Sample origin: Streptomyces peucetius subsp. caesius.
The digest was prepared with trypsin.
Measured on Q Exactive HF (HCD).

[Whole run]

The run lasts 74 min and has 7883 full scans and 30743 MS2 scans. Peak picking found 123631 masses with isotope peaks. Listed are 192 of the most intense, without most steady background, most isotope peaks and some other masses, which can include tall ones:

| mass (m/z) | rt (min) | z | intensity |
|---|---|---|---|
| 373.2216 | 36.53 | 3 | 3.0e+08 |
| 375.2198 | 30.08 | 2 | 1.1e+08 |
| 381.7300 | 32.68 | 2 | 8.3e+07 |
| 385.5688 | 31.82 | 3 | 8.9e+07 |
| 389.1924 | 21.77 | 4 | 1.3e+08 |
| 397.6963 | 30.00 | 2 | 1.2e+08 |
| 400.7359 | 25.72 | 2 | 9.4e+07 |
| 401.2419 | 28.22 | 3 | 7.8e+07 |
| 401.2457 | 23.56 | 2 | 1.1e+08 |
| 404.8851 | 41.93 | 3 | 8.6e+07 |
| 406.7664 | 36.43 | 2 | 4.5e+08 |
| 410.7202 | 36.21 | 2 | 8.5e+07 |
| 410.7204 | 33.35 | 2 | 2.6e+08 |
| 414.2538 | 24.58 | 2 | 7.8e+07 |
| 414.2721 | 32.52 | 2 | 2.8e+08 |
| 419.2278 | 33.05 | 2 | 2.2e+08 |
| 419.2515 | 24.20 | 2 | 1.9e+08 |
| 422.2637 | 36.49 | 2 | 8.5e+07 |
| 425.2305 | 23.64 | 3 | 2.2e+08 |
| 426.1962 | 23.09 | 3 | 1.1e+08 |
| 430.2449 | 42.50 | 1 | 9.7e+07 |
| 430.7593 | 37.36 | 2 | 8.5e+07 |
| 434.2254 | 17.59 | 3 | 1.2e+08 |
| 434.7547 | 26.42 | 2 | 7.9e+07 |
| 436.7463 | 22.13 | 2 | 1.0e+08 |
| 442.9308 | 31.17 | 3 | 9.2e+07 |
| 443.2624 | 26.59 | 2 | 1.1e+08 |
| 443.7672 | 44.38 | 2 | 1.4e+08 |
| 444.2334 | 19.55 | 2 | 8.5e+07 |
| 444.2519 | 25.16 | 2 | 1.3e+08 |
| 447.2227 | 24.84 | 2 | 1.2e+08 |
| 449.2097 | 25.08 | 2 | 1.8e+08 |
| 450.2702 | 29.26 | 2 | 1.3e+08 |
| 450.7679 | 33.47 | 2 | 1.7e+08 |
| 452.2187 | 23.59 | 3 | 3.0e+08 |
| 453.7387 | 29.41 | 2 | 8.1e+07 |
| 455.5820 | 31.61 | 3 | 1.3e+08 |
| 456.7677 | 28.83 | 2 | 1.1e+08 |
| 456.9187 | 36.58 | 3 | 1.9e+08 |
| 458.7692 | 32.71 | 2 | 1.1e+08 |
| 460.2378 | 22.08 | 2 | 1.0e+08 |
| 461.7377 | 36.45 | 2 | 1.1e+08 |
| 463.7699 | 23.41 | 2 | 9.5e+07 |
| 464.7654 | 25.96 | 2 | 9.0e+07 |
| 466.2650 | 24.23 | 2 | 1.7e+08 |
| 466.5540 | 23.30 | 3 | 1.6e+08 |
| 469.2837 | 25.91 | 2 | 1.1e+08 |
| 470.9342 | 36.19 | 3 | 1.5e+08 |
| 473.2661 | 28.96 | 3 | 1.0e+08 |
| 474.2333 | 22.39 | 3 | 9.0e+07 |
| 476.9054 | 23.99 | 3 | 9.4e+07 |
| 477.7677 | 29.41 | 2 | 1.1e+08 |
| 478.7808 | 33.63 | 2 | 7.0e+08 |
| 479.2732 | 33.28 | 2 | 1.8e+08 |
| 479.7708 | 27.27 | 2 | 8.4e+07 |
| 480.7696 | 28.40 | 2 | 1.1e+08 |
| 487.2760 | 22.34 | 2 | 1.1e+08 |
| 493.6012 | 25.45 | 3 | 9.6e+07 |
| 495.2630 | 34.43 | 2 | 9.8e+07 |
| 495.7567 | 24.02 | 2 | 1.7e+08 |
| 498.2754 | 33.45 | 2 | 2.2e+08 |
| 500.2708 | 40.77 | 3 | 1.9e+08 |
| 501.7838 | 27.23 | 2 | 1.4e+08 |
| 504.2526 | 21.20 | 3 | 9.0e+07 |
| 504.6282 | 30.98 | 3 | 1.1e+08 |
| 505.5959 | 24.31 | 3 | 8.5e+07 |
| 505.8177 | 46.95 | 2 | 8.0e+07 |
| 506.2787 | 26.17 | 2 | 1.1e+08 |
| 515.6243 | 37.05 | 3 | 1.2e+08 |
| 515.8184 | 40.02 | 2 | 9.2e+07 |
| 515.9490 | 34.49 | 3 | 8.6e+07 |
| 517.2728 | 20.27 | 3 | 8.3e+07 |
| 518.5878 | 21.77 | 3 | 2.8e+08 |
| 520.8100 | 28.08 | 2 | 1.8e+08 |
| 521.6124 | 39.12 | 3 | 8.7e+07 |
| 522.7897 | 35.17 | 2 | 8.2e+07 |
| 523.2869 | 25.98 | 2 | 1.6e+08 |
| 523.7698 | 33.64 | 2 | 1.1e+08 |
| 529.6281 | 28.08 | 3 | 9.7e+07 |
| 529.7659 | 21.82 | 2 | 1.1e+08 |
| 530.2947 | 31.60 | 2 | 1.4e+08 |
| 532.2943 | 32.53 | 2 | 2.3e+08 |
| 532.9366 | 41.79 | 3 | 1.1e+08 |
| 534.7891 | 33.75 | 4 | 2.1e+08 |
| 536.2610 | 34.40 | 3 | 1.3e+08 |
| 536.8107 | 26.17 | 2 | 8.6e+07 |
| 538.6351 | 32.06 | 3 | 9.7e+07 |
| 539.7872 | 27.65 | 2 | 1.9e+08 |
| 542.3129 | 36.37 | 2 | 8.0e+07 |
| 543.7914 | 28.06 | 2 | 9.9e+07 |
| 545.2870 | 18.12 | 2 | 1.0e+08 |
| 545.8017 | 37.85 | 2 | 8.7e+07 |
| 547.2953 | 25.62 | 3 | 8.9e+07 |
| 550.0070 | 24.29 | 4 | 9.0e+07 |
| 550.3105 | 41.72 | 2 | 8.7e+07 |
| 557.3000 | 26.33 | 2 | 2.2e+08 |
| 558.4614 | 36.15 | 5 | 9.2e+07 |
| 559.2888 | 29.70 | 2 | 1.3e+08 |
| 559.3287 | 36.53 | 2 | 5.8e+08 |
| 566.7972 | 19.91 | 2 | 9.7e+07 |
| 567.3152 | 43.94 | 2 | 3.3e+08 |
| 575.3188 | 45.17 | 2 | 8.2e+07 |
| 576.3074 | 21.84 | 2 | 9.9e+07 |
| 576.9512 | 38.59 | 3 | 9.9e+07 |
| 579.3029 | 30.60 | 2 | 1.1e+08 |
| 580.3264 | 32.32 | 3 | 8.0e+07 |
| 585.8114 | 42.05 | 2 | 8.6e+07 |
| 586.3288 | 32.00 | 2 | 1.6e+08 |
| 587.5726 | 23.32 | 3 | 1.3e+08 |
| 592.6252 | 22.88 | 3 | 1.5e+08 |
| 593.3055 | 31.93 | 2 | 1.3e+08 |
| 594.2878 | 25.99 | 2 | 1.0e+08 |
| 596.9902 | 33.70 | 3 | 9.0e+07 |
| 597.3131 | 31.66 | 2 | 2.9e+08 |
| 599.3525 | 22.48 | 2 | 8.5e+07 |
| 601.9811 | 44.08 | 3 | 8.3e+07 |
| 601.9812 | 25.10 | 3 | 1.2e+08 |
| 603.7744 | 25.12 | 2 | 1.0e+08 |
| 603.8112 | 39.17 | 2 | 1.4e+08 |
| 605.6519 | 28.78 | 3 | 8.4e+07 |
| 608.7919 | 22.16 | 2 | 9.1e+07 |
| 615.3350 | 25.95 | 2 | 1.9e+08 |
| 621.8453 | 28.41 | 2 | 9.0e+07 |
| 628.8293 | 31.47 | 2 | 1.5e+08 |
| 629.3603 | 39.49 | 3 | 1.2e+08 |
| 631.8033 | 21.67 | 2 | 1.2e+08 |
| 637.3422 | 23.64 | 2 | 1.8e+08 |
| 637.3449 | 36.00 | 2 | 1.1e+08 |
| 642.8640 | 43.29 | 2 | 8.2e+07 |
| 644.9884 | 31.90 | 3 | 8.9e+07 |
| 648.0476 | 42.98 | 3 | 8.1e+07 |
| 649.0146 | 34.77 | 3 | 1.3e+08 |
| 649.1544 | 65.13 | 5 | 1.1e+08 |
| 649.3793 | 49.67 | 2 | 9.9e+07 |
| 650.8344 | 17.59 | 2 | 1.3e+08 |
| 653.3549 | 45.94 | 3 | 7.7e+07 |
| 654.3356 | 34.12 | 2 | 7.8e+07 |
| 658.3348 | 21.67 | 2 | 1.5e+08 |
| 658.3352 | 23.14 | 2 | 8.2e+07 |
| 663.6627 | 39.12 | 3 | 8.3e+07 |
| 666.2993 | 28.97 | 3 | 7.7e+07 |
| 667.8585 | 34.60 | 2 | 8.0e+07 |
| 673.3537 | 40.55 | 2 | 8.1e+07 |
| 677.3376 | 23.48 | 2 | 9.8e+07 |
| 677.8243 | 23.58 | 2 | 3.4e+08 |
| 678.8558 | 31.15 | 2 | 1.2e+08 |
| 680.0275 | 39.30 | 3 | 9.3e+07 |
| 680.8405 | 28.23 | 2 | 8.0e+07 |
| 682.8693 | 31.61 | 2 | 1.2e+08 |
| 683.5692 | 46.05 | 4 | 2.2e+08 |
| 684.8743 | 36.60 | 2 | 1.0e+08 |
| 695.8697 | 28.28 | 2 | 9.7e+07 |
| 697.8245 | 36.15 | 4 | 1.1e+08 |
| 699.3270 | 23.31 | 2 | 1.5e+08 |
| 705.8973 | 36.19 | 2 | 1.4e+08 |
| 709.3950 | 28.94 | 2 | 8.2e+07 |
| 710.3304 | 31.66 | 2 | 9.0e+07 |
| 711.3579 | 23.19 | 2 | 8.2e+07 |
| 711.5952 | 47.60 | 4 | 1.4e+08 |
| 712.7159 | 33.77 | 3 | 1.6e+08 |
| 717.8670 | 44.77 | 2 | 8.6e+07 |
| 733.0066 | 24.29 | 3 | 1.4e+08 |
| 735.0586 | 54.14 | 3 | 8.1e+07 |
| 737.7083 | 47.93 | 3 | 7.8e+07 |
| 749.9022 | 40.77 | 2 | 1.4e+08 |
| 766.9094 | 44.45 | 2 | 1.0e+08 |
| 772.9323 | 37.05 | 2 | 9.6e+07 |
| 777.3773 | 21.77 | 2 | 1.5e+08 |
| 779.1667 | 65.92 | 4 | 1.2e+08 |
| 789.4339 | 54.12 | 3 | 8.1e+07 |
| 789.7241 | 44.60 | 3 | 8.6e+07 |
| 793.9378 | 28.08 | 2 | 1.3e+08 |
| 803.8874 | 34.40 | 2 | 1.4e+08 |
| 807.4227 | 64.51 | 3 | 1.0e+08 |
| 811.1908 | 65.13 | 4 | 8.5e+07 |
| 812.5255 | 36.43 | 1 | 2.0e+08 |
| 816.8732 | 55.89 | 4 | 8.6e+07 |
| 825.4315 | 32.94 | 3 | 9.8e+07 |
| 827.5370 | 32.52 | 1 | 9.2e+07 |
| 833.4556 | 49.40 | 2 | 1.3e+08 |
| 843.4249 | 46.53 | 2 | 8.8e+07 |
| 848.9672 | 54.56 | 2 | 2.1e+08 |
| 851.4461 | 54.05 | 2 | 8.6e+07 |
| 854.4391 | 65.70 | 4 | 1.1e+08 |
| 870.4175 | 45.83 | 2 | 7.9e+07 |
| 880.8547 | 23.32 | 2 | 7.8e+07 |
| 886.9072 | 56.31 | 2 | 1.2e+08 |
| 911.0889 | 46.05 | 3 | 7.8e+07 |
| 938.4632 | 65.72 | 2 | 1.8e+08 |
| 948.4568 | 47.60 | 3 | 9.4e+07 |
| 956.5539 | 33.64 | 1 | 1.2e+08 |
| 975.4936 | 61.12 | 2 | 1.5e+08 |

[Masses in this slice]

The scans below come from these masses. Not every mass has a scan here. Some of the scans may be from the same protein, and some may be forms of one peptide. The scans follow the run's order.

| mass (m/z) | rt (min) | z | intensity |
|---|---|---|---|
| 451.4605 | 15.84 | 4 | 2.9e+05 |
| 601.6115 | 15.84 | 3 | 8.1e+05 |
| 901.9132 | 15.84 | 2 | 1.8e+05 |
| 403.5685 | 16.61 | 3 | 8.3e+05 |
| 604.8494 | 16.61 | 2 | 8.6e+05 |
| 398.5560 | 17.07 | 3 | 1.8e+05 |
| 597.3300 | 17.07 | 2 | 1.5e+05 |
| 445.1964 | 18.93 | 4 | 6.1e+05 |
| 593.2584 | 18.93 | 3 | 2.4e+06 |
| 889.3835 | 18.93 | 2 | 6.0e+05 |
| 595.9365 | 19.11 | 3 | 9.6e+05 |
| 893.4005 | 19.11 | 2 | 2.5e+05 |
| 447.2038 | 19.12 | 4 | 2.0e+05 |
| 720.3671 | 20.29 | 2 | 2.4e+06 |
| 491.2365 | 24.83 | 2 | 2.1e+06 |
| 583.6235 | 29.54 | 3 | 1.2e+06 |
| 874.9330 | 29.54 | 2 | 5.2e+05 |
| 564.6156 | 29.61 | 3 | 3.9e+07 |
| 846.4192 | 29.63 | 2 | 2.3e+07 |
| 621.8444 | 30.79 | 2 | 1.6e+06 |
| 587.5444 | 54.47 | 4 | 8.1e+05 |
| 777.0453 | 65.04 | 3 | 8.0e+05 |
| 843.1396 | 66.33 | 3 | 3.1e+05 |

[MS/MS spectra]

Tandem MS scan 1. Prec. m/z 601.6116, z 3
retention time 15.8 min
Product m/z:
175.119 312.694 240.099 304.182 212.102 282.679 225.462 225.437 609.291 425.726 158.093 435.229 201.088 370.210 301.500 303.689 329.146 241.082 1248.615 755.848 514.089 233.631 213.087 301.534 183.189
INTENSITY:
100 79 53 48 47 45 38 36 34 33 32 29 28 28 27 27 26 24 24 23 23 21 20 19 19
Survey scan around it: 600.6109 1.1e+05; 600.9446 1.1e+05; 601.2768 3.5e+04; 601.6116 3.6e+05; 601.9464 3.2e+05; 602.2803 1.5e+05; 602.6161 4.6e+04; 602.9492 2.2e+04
Top hit: QEAEQYADEDHRRR
Chance of being right: 90%
Fragment matches:
- 175.119: y1
- 312.694: y4 2+
- 240.099: b2-H2O
- 304.182: y4-NH3 2+
- 609.291: y9 2+
- 425.726: y6-H2O 2+
- 158.093: y1-NH3
- 201.088: internal EA
- 370.210: y5 2+
- 329.146: b3
- 241.082: b2-NH3

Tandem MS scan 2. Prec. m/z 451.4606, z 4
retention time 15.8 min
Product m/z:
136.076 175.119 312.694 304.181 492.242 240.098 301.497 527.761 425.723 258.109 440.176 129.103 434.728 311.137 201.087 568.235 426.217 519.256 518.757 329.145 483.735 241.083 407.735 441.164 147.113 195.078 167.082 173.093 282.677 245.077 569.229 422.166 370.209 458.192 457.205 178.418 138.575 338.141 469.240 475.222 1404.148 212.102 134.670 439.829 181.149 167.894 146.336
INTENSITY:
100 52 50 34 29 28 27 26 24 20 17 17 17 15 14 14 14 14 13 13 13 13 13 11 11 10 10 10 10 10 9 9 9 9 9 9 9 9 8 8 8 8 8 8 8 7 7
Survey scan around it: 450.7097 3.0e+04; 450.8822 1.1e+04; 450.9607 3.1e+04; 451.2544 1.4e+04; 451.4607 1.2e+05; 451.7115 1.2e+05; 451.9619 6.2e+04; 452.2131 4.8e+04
The same neutral mass as scan 1, in a different charge state and at about the same time. The peaks in common include that scan's b3, y1, y4 2+ and y5 2+.
Top hit: QEAEQYADEDHRRR
Chance of being right: 99%
Fragment matches:
- 136.076: imm Y
- 175.119: y1
- 312.694: y4 2+
- 304.181: y4-NH3 2+
- 492.242: y7 2+
- 240.098: b2-H2O
- 527.761: y8 2+
- 425.723: y6-H2O 2+
- 258.109: b2
- 440.176: b4-H2O
- 434.728: y6 2+
- 311.137: b3-H2O
- 201.087: internal EA
- 568.235: b5-H2O
- 426.217: y6-NH3 2+
- 519.256: y8-H2O 2+ isotope
- 518.757: y8-H2O 2+
- 329.145: b3
- 241.083: b2-NH3
- 441.164: b4-NH3
- 173.093: internal EA-CO
- 245.077: internal DE
- 370.209: y5 2+
- 458.192: b4

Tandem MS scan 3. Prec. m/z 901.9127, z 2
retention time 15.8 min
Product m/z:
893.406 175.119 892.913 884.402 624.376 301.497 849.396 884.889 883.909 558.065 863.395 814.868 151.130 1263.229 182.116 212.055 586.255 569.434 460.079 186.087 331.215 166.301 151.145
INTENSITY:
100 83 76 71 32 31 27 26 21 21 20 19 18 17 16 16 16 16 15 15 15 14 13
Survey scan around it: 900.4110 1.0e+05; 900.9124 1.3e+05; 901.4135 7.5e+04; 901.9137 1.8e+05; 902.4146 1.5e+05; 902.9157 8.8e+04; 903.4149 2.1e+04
Top hit: QEAEQYADEDHRRR
Chance of being right: 90%
Fragment matches:
- 893.406: p-NH3 2+
- 175.119: y1
- 892.913: p-H2O 2+
- 624.376: y4
- 814.868: b13 2+
- 586.255: b5
- 331.215: y2

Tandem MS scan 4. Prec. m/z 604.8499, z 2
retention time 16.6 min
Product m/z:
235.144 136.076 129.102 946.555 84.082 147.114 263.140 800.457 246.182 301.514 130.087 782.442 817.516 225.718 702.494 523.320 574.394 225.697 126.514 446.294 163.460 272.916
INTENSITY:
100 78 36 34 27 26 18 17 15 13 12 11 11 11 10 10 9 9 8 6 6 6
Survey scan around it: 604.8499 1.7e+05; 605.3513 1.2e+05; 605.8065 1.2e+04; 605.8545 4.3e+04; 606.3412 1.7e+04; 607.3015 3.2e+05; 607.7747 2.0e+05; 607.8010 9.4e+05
Top hit: YVEDKKTVVK
Chance of being right: 99%
Fragment matches:
- 235.144: a2
- 136.076: imm Y
- 129.102: y1-H2O
- 946.555: y8
- 84.082: imm K-NH3
- 147.114: y1
- 263.140: b2
- 246.182: y2
- 130.087: y1-NH3
- 817.516: y7
- 702.494: y6
- 523.320: y9 2+
- 574.394: y5
- 446.294: y4

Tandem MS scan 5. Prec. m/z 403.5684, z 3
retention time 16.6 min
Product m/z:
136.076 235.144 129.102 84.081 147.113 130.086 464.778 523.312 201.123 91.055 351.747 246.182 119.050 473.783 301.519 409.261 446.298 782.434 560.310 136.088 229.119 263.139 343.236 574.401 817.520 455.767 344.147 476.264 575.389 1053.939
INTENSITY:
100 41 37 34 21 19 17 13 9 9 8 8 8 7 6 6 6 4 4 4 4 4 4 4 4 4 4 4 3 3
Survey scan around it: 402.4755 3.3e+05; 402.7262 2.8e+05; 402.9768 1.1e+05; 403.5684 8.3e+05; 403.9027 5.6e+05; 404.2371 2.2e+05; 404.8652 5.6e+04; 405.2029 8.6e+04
The same neutral mass as scan 4, at another charge and at about the same time. Shared peaks include scan 4's b2, y1, y2, y4, y7 and y9 2+.
Top hit: YVEDKKTVVK
Chance of being right: 99%
Fragment matches:
- 136.076: imm Y
- 235.144: a2
- 129.102: y1-H2O
- 84.081: imm K-NH3
- 147.113: y1
- 130.086: y1-NH3
- 464.778: y8-H2O 2+
- 523.312: y9 2+
- 201.123: internal TV
- 351.747: y6 2+
- 246.182: y2
- 473.783: y8 2+
- 409.261: y7 2+
- 446.298: y4
- 229.119: internal VE
- 263.139: b2
- 343.236: y6-NH3 2+
- 817.520: y7
- 344.147: internal VED

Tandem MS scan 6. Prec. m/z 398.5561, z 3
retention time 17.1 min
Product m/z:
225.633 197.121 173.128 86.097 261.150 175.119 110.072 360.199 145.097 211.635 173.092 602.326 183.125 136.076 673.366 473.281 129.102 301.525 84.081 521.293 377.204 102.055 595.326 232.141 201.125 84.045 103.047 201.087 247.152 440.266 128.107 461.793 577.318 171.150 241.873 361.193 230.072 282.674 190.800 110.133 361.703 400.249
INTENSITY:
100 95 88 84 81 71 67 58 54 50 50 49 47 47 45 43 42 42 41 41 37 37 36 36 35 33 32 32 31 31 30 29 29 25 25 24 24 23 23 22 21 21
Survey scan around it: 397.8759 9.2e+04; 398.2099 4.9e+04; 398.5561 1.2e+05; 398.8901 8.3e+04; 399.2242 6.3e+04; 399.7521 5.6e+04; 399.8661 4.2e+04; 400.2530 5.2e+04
Top hit: RVHGAAELQGR
Chance of being right: 99%
Fragment matches:
- 225.633: b4 2+
- 197.121: b3 2+
- 86.097: imm L/I
- 261.150: b5 2+
- 175.119: y1
- 110.072: imm H
- 360.199: y3
- 173.092: internal AE-CO
- 602.326: y5
- 673.366: y6
- 473.281: y4
- 521.293: b5
- 102.055: imm E
- 232.141: y2
- 84.045: imm E-H2O
- 201.087: internal AE
- 361.193: b7 2+

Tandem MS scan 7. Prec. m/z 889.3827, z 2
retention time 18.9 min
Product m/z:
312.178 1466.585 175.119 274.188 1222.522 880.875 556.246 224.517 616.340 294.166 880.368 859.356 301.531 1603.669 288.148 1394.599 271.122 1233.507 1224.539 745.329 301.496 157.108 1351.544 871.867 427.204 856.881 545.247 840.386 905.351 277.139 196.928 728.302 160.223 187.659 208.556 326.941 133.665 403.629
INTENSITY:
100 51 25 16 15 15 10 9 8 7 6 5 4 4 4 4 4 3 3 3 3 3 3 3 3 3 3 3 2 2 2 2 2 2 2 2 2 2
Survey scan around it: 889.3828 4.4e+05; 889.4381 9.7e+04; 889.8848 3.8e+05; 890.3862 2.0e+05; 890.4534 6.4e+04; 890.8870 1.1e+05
Top hit: MRQEAEQYADEDHR
Chance of being right: 99%
Fragment matches:
- 312.178: y2
- 1466.585: b12
- 175.119: y1
- 1222.522: b10
- 880.875: p-NH3 2+
- 556.246: y4
- 294.166: y2-H2O
- 880.368: p-H2O 2+
- 288.148: b2
- 271.122: b2-NH3
- 1233.507: y10
- 745.329: b6
- 157.108: y1-H2O
- 1351.544: b11
- 427.204: y3
- 545.247: b4
- 728.302: b6-NH3

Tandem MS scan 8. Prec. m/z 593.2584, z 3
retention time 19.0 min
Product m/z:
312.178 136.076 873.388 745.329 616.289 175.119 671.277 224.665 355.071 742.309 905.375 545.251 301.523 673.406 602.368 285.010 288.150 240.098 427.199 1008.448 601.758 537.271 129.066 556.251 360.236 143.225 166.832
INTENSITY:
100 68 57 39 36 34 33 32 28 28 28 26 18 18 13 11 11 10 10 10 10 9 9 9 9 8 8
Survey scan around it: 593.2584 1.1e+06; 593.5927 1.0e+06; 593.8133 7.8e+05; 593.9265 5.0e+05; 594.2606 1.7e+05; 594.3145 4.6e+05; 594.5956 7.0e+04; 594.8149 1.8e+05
Same neutral mass as scan 7, at another charge and at about the same time. Recurring here: scan 7's b2, b4, b6, y1, y2 and y4.
Top hit: MRQEAEQYADEDHR
Chance of being right: 99%
Fragment matches:
- 312.178: y2
- 136.076: imm Y
- 873.388: b7
- 745.329: b6
- 616.289: b5
- 175.119: y1
- 671.277: y5
- 742.309: y6
- 905.375: y7
- 545.251: b4
- 288.150: b2
- 556.251: y4

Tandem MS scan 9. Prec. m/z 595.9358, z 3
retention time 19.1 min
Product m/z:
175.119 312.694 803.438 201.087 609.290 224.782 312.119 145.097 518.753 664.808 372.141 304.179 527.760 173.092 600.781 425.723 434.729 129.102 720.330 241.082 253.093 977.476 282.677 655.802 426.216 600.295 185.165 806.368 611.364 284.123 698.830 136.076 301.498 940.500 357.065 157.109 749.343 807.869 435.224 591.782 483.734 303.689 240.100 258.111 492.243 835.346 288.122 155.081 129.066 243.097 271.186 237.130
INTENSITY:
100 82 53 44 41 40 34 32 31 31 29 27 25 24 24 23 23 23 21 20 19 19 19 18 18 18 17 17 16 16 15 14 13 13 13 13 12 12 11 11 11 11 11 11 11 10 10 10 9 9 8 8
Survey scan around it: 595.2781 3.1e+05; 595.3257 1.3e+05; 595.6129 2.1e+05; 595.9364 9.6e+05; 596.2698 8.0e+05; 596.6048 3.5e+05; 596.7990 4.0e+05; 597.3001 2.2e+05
Compared with scan 1, the neutral mass is about 17.03 Da lighter. The peaks in common include scan 1's y1, y4 2+ and y9 2+. Shifted by that mass: scan 1's b3 to 312.119.
Top hit: [-17.0265]-QEAEQYADEDHRRR
Chance of being right: 99%
Fragment matches:
- 175.119: y1
- 312.694: y4 2+
- 201.087: internal EA
- 609.290: y9 2+
- 312.119: b3
- 518.753: y8-H2O 2+
- 664.808: y10-NH3 2+
- 304.179: y4-NH3 2+
- 527.760: y8 2+
- 173.092: internal EA-CO
- 600.781: y9-NH3 2+
- 425.723: y6-H2O 2+
- 434.729: y6 2+
- 241.082: b2
- 253.093: internal DH
- 426.216: y6-NH3 2+
- 284.123: a3
- 136.076: imm Y
- 157.109: y1-H2O
- 483.734: y7-NH3 2+
- 240.100: internal EQ-H2O
- 258.111: internal EQ
- 492.243: y7 2+

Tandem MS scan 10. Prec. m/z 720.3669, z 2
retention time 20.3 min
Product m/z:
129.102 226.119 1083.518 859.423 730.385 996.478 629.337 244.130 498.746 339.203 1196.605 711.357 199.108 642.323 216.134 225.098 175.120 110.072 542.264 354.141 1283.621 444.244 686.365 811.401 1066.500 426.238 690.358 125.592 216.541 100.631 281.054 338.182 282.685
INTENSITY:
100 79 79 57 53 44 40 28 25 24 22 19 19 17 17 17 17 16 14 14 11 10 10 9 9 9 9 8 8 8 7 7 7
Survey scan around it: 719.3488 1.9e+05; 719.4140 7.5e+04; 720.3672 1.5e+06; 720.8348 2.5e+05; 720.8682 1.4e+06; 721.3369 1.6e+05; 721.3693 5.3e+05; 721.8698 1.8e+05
Top hit: not identified

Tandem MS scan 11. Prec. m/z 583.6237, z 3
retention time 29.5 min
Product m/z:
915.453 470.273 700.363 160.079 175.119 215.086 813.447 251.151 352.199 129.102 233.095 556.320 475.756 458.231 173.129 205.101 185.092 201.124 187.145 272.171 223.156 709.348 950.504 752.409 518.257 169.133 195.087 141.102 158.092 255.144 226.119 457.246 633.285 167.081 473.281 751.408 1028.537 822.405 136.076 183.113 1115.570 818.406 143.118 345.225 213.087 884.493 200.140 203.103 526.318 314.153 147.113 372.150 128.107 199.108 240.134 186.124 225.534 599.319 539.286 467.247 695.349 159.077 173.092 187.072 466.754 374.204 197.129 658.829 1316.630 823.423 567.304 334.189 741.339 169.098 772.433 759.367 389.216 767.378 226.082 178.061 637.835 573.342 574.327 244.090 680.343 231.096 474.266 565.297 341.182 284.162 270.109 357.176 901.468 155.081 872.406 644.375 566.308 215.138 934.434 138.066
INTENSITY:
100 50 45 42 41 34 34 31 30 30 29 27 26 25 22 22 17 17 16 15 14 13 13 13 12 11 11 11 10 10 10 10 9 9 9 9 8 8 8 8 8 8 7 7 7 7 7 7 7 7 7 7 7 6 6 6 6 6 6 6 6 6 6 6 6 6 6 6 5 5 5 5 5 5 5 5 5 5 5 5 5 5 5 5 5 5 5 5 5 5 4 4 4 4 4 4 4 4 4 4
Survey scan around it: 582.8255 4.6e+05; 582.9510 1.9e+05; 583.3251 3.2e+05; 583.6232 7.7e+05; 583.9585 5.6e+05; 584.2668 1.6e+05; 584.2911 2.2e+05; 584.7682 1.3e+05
Top hit: MTVTGGSSLPK[+57.0215]DEVDR
Chance of being right: 90%
Fragment matches:
- 915.453: y7
- 175.119: y1
- 215.086: b2-H2O
- 233.095: b2
- 458.231: y7 2+
- 205.101: a2
- 709.348: y13 2+
- 518.257: y4
- 158.092: y1-NH3
- 633.285: y5
- 1028.537: y8
- 1115.570: y9
- 818.406: y6
- 314.153: b3-H2O
- 658.829: y12 2+
- 741.339: internal PK[+57.0215]DEVD
- 389.216: y3

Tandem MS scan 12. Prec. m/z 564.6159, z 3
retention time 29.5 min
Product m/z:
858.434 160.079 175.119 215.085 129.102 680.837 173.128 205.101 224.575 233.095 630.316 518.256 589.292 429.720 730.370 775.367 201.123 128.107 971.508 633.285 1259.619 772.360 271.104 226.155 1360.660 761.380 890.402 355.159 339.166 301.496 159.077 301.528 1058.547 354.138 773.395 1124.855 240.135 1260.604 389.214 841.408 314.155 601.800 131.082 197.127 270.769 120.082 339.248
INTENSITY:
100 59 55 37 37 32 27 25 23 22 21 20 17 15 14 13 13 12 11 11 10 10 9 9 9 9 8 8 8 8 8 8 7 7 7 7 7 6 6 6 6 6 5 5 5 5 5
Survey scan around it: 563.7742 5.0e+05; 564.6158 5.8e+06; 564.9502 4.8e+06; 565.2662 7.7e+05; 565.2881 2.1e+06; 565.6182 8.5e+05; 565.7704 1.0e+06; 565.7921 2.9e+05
Relative to scan 11, the neutral mass is about 57.02 Da lighter. The peaks in common include that scan's b2, y1, y3, y4 and y5. Shifted by that mass, divided by the ion's charge: scan 11's y6 to 761.380, y7 to 858.434, y7 2+ to 429.720, y8 to 971.508, y9 to 1058.547.
Top hit: MTVTGGSSLPKDEVDR
Chance of being right: 99%
Fragment matches:
- 858.434: y7
- 175.119: y1
- 215.085: b2-H2O
- 680.837: y13 2+
- 173.128: internal TV-CO
- 205.101: a2
- 233.095: b2
- 630.316: y12 2+
- 518.256: y4
- 429.720: y7 2+
- 730.370: y14 2+
- 201.123: internal TV
- 971.508: y8
- 633.285: y5
- 1259.619: y12
- 226.155: internal PK
- 1360.660: y13
- 761.380: y6
- 159.077: internal TG
- 1058.547: y9
- 389.214: y3
- 841.408: y7-NH3
- 314.155: b3-H2O
- 601.800: y11 2+
- 131.082: internal TG-CO

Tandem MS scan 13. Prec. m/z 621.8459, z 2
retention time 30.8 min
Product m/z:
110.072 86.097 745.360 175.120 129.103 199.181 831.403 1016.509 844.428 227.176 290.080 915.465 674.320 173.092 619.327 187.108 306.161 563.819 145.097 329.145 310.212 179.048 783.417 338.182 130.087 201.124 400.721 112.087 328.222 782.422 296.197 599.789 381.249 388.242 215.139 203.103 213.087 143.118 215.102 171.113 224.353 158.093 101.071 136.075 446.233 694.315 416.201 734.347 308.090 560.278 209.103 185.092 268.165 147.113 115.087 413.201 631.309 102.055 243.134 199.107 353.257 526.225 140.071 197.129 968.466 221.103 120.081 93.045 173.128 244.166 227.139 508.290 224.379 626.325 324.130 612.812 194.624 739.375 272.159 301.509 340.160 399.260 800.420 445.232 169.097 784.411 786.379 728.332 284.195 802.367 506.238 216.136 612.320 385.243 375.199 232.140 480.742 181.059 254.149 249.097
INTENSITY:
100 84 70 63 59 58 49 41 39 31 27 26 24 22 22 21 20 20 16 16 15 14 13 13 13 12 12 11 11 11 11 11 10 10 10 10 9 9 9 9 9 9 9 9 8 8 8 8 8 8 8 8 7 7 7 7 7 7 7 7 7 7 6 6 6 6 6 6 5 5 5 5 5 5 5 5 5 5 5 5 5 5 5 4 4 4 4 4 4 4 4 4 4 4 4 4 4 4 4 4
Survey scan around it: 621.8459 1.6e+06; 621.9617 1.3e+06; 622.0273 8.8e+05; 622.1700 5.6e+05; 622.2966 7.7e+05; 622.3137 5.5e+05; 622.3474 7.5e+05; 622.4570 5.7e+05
Top hit: LLTAVANNAAER
Chance of being right: 99%
Fragment matches:
- 86.097: imm L/I
- 745.360: y7
- 175.120: y1
- 199.181: a2
- 1016.509: y10
- 844.428: y8
- 227.176: b2
- 915.465: y9
- 674.320: y6
- 310.212: b3-H2O
- 112.087: imm R-NH3
- 328.222: b3
- 381.249: b4-H2O
- 158.093: y1-NH3
- 446.233: y4
- 560.278: y5
- 102.055: imm E
- 272.159: internal TAV
- 399.260: b4
- 728.332: y7-NH3
- 385.243: internal LTAV
- 375.199: y3
- 254.149: internal TAV-H2O
Likely co-fragmented peptide: TTHADIEQHPDLAEMR, 3+, precursor 621.96. Ions: b2 203.103, y2 306.161, b3 340.160, y4 506.238, b5 526.225, y5 619.327, y6 734.347, y7 831.403, y8 968.466

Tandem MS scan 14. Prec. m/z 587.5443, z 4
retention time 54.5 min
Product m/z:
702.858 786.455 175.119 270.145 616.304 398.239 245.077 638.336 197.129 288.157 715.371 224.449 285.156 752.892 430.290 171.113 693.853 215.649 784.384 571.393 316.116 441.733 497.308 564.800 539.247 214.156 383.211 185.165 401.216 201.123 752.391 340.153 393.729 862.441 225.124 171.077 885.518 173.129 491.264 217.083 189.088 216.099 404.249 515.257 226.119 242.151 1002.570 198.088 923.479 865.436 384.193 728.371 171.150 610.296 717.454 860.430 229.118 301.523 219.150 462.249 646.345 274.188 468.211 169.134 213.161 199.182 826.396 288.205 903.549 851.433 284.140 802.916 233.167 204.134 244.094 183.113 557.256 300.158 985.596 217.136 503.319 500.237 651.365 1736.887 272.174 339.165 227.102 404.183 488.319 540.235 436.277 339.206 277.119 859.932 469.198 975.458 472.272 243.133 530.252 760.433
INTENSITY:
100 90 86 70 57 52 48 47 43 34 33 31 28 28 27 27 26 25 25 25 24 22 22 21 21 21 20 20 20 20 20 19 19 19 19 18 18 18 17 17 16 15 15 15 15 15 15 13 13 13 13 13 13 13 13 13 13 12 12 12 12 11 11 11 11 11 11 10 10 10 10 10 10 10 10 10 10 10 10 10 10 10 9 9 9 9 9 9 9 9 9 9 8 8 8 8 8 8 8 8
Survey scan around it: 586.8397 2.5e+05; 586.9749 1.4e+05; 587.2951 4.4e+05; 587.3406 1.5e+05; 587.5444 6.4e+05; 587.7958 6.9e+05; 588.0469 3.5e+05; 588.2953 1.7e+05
Top hit: QIDEAANTVEFFVHAEDVRR selected as M+1
Chance of being right: 98%
Fragment matches:
- 702.858: y11 2+
- 175.119: y1
- 638.336: y10 2+
- 752.892: y12 2+ isotope
- 430.290: y3
- 693.853: y11-H2O 2+
- 215.649: y3 2+
- 316.116: internal DEA
- 441.733: y7 2+
- 564.800: y9 2+
- 539.247: b5-H2O
- 214.156: a2
- 752.391: y12 2+
- 340.153: b3-NH3
- 225.124: b2-NH3
- 491.264: y8 2+
- 242.151: b2
- 865.436: y7-NH3
- 728.371: y6-NH3
- 860.430: y14 2+ isotope
- 468.211: b4-H2O
- 802.916: y13 2+
- 557.256: b5
- 339.165: b3-H2O
- 540.235: b5-NH3
- 859.932: y14 2+
- 469.198: b4-NH3

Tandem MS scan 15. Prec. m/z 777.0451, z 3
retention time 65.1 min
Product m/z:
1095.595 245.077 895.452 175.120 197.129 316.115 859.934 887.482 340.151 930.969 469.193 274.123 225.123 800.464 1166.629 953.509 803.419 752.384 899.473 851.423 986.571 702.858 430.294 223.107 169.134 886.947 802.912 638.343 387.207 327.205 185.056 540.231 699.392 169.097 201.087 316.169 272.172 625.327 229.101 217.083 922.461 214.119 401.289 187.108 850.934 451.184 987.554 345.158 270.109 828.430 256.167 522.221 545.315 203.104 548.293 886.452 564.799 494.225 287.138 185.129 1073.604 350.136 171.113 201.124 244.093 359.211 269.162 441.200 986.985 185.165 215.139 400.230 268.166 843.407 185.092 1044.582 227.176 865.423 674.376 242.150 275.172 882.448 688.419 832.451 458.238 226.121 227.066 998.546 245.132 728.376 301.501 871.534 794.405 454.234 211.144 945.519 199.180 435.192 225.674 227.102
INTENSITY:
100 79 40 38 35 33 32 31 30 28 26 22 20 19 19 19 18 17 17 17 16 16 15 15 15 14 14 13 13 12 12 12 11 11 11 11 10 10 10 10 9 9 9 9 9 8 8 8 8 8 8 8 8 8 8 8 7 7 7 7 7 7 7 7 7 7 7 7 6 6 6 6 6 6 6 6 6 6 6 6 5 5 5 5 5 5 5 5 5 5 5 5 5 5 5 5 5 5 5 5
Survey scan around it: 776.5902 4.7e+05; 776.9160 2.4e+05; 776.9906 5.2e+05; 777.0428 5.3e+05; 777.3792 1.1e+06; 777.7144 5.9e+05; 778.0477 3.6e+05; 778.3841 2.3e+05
Top hit: [-17.0265]-QIDEAANTVEFFVHAEDVRR
Chance of being right: 99%
Fragment matches:
- 895.452: y15 2+
- 175.120: y1
- 197.129: a2
- 316.115: internal DEA
- 859.934: y14 2+
- 340.151: b3
- 930.969: y16 2+
- 469.193: b4
- 225.123: b2
- 803.419: y13 2+ isotope
- 752.384: y12 2+
- 851.423: y14-NH3 2+
- 702.858: y11 2+
- 886.947: y15-NH3 2+
- 802.912: y13 2+
- 540.231: b5
- 922.461: y16-NH3 2+
- 850.934: y14-H2O 2+
- 451.184: b4-H2O
- 522.221: b5-H2O
- 545.315: y4
- 886.452: y15-H2O 2+
- 564.799: y9 2+
- 441.200: a4
- 986.985: y17-NH3 2+
- 865.423: y7-NH3
- 882.448: y7
- 728.376: y6-NH3
- 794.405: y13-NH3 2+
Likely co-fragmented peptide: AAMLAPVAEWLQPR, 2+, precursor 776.92. Ions: y2 272.172, b3 274.123, b4 387.207, y3 400.230, y5 699.392, y7 899.473, y8 998.546, y9 1095.595, y10 1166.629

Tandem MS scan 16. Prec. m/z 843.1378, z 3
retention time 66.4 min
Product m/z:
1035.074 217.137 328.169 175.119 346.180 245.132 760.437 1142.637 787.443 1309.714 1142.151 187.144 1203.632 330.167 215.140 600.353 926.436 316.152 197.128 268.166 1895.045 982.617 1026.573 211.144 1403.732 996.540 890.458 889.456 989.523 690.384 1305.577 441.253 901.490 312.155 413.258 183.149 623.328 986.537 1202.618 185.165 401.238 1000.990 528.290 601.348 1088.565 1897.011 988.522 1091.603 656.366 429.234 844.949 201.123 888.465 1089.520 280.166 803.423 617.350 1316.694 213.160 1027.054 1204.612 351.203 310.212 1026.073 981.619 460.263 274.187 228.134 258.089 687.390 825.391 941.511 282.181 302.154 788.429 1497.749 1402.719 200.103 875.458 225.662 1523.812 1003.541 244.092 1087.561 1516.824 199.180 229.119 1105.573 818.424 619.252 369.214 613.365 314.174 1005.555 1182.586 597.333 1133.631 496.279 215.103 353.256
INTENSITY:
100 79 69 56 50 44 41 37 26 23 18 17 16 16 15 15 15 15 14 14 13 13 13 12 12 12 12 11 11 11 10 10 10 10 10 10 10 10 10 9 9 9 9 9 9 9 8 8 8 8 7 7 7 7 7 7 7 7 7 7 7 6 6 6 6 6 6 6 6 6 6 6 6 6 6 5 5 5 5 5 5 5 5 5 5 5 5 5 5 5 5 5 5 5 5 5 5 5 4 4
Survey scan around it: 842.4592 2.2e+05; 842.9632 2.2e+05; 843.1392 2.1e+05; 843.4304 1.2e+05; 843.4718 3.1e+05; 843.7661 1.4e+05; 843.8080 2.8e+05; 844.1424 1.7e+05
Top hit: MITLPGLLDTEAIRKDFPILDR
Chance of being right: 99%
Fragment matches:
- 1035.074: y18 2+
- 217.137: a2
- 328.169: b3-H2O
- 175.119: y1
- 346.180: b3
- 245.132: b2
- 760.437: y6
- 1142.637: y9-NH3
- 787.443: y13 2+
- 1142.151: y20 2+
- 187.144: internal IT-CO
- 330.167: internal LDT
- 215.140: internal IT
- 197.128: internal IT-H2O
- 268.166: internal LPG
- 1026.573: y18-NH3 2+
- 211.144: internal LP
- 441.253: b4-H2O
- 901.490: y15 2+
- 312.155: internal LDT-H2O
- 183.149: internal LP-CO
- 986.537: y17 2+
- 1897.011: b17-H2O
- 1091.603: y19 2+
- 429.234: y7-H2O 2+
- 844.949: y14 2+
- 201.123: internal LD-CO
- 1026.073: y18-H2O 2+
- 875.458: y7
- 1003.541: y8
- 229.119: internal LD
- 369.214: internal TLPG
- 613.365: y5
- 1133.631: y20-NH3 2+
- 496.279: internal PGLLD

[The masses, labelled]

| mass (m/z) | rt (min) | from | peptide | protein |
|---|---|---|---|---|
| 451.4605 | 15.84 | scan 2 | QEAEQYADEDHRRR | dnaK |
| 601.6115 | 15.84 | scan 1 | QEAEQYADEDHRRR | dnaK |
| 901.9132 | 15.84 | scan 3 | QEAEQYADEDHRRR | dnaK |
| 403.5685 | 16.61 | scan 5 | YVEDKKTVVK | - |
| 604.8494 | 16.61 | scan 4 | YVEDKKTVVK | - |
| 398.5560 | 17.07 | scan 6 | RVHGAAELQGR | - |
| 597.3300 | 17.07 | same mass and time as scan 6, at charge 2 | RVHGAAELQGR | - |
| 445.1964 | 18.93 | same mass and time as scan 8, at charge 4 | MRQEAEQYADEDHR | dnaK |
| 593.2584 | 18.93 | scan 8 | MRQEAEQYADEDHR | dnaK |
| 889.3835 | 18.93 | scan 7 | MRQEAEQYADEDHR | dnaK |
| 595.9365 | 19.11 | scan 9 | [-17.0265]-QEAEQYADEDHRRR | dnaK |
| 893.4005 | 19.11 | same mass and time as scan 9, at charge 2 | [-17.0265]-QEAEQYADEDHRRR | dnaK |
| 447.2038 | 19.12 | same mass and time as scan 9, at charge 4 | [-17.0265]-QEAEQYADEDHRRR | dnaK |
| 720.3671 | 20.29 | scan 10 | not assigned | - |
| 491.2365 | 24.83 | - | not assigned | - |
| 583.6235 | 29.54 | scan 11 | MTVTGGSSLPK[+57.0215]DEVDR | dnaK |
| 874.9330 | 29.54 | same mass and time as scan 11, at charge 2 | MTVTGGSSLPK[+57.0215]DEVDR | dnaK |
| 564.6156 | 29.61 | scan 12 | MTVTGGSSLPKDEVDR | dnaK |
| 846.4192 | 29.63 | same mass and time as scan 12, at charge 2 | MTVTGGSSLPKDEVDR | dnaK |
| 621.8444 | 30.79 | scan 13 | LLTAVANNAAER | - |
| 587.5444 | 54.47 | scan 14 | QIDEAANTVEFFVHAEDVRR selected as M+1 | - |
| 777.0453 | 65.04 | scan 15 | [-17.0265]-QIDEAANTVEFFVHAEDVRR | - |
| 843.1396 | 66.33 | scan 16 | MITLPGLLDTEAIRKDFPILDR | - |

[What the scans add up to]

- Scans 1, 2, 3, 7, 8, 9, 11 and 12: 3 peptides of Chaperone protein DnaK (dnaK, A0ABY6IB50). These scans cover residues 470-501 of its 613 residues.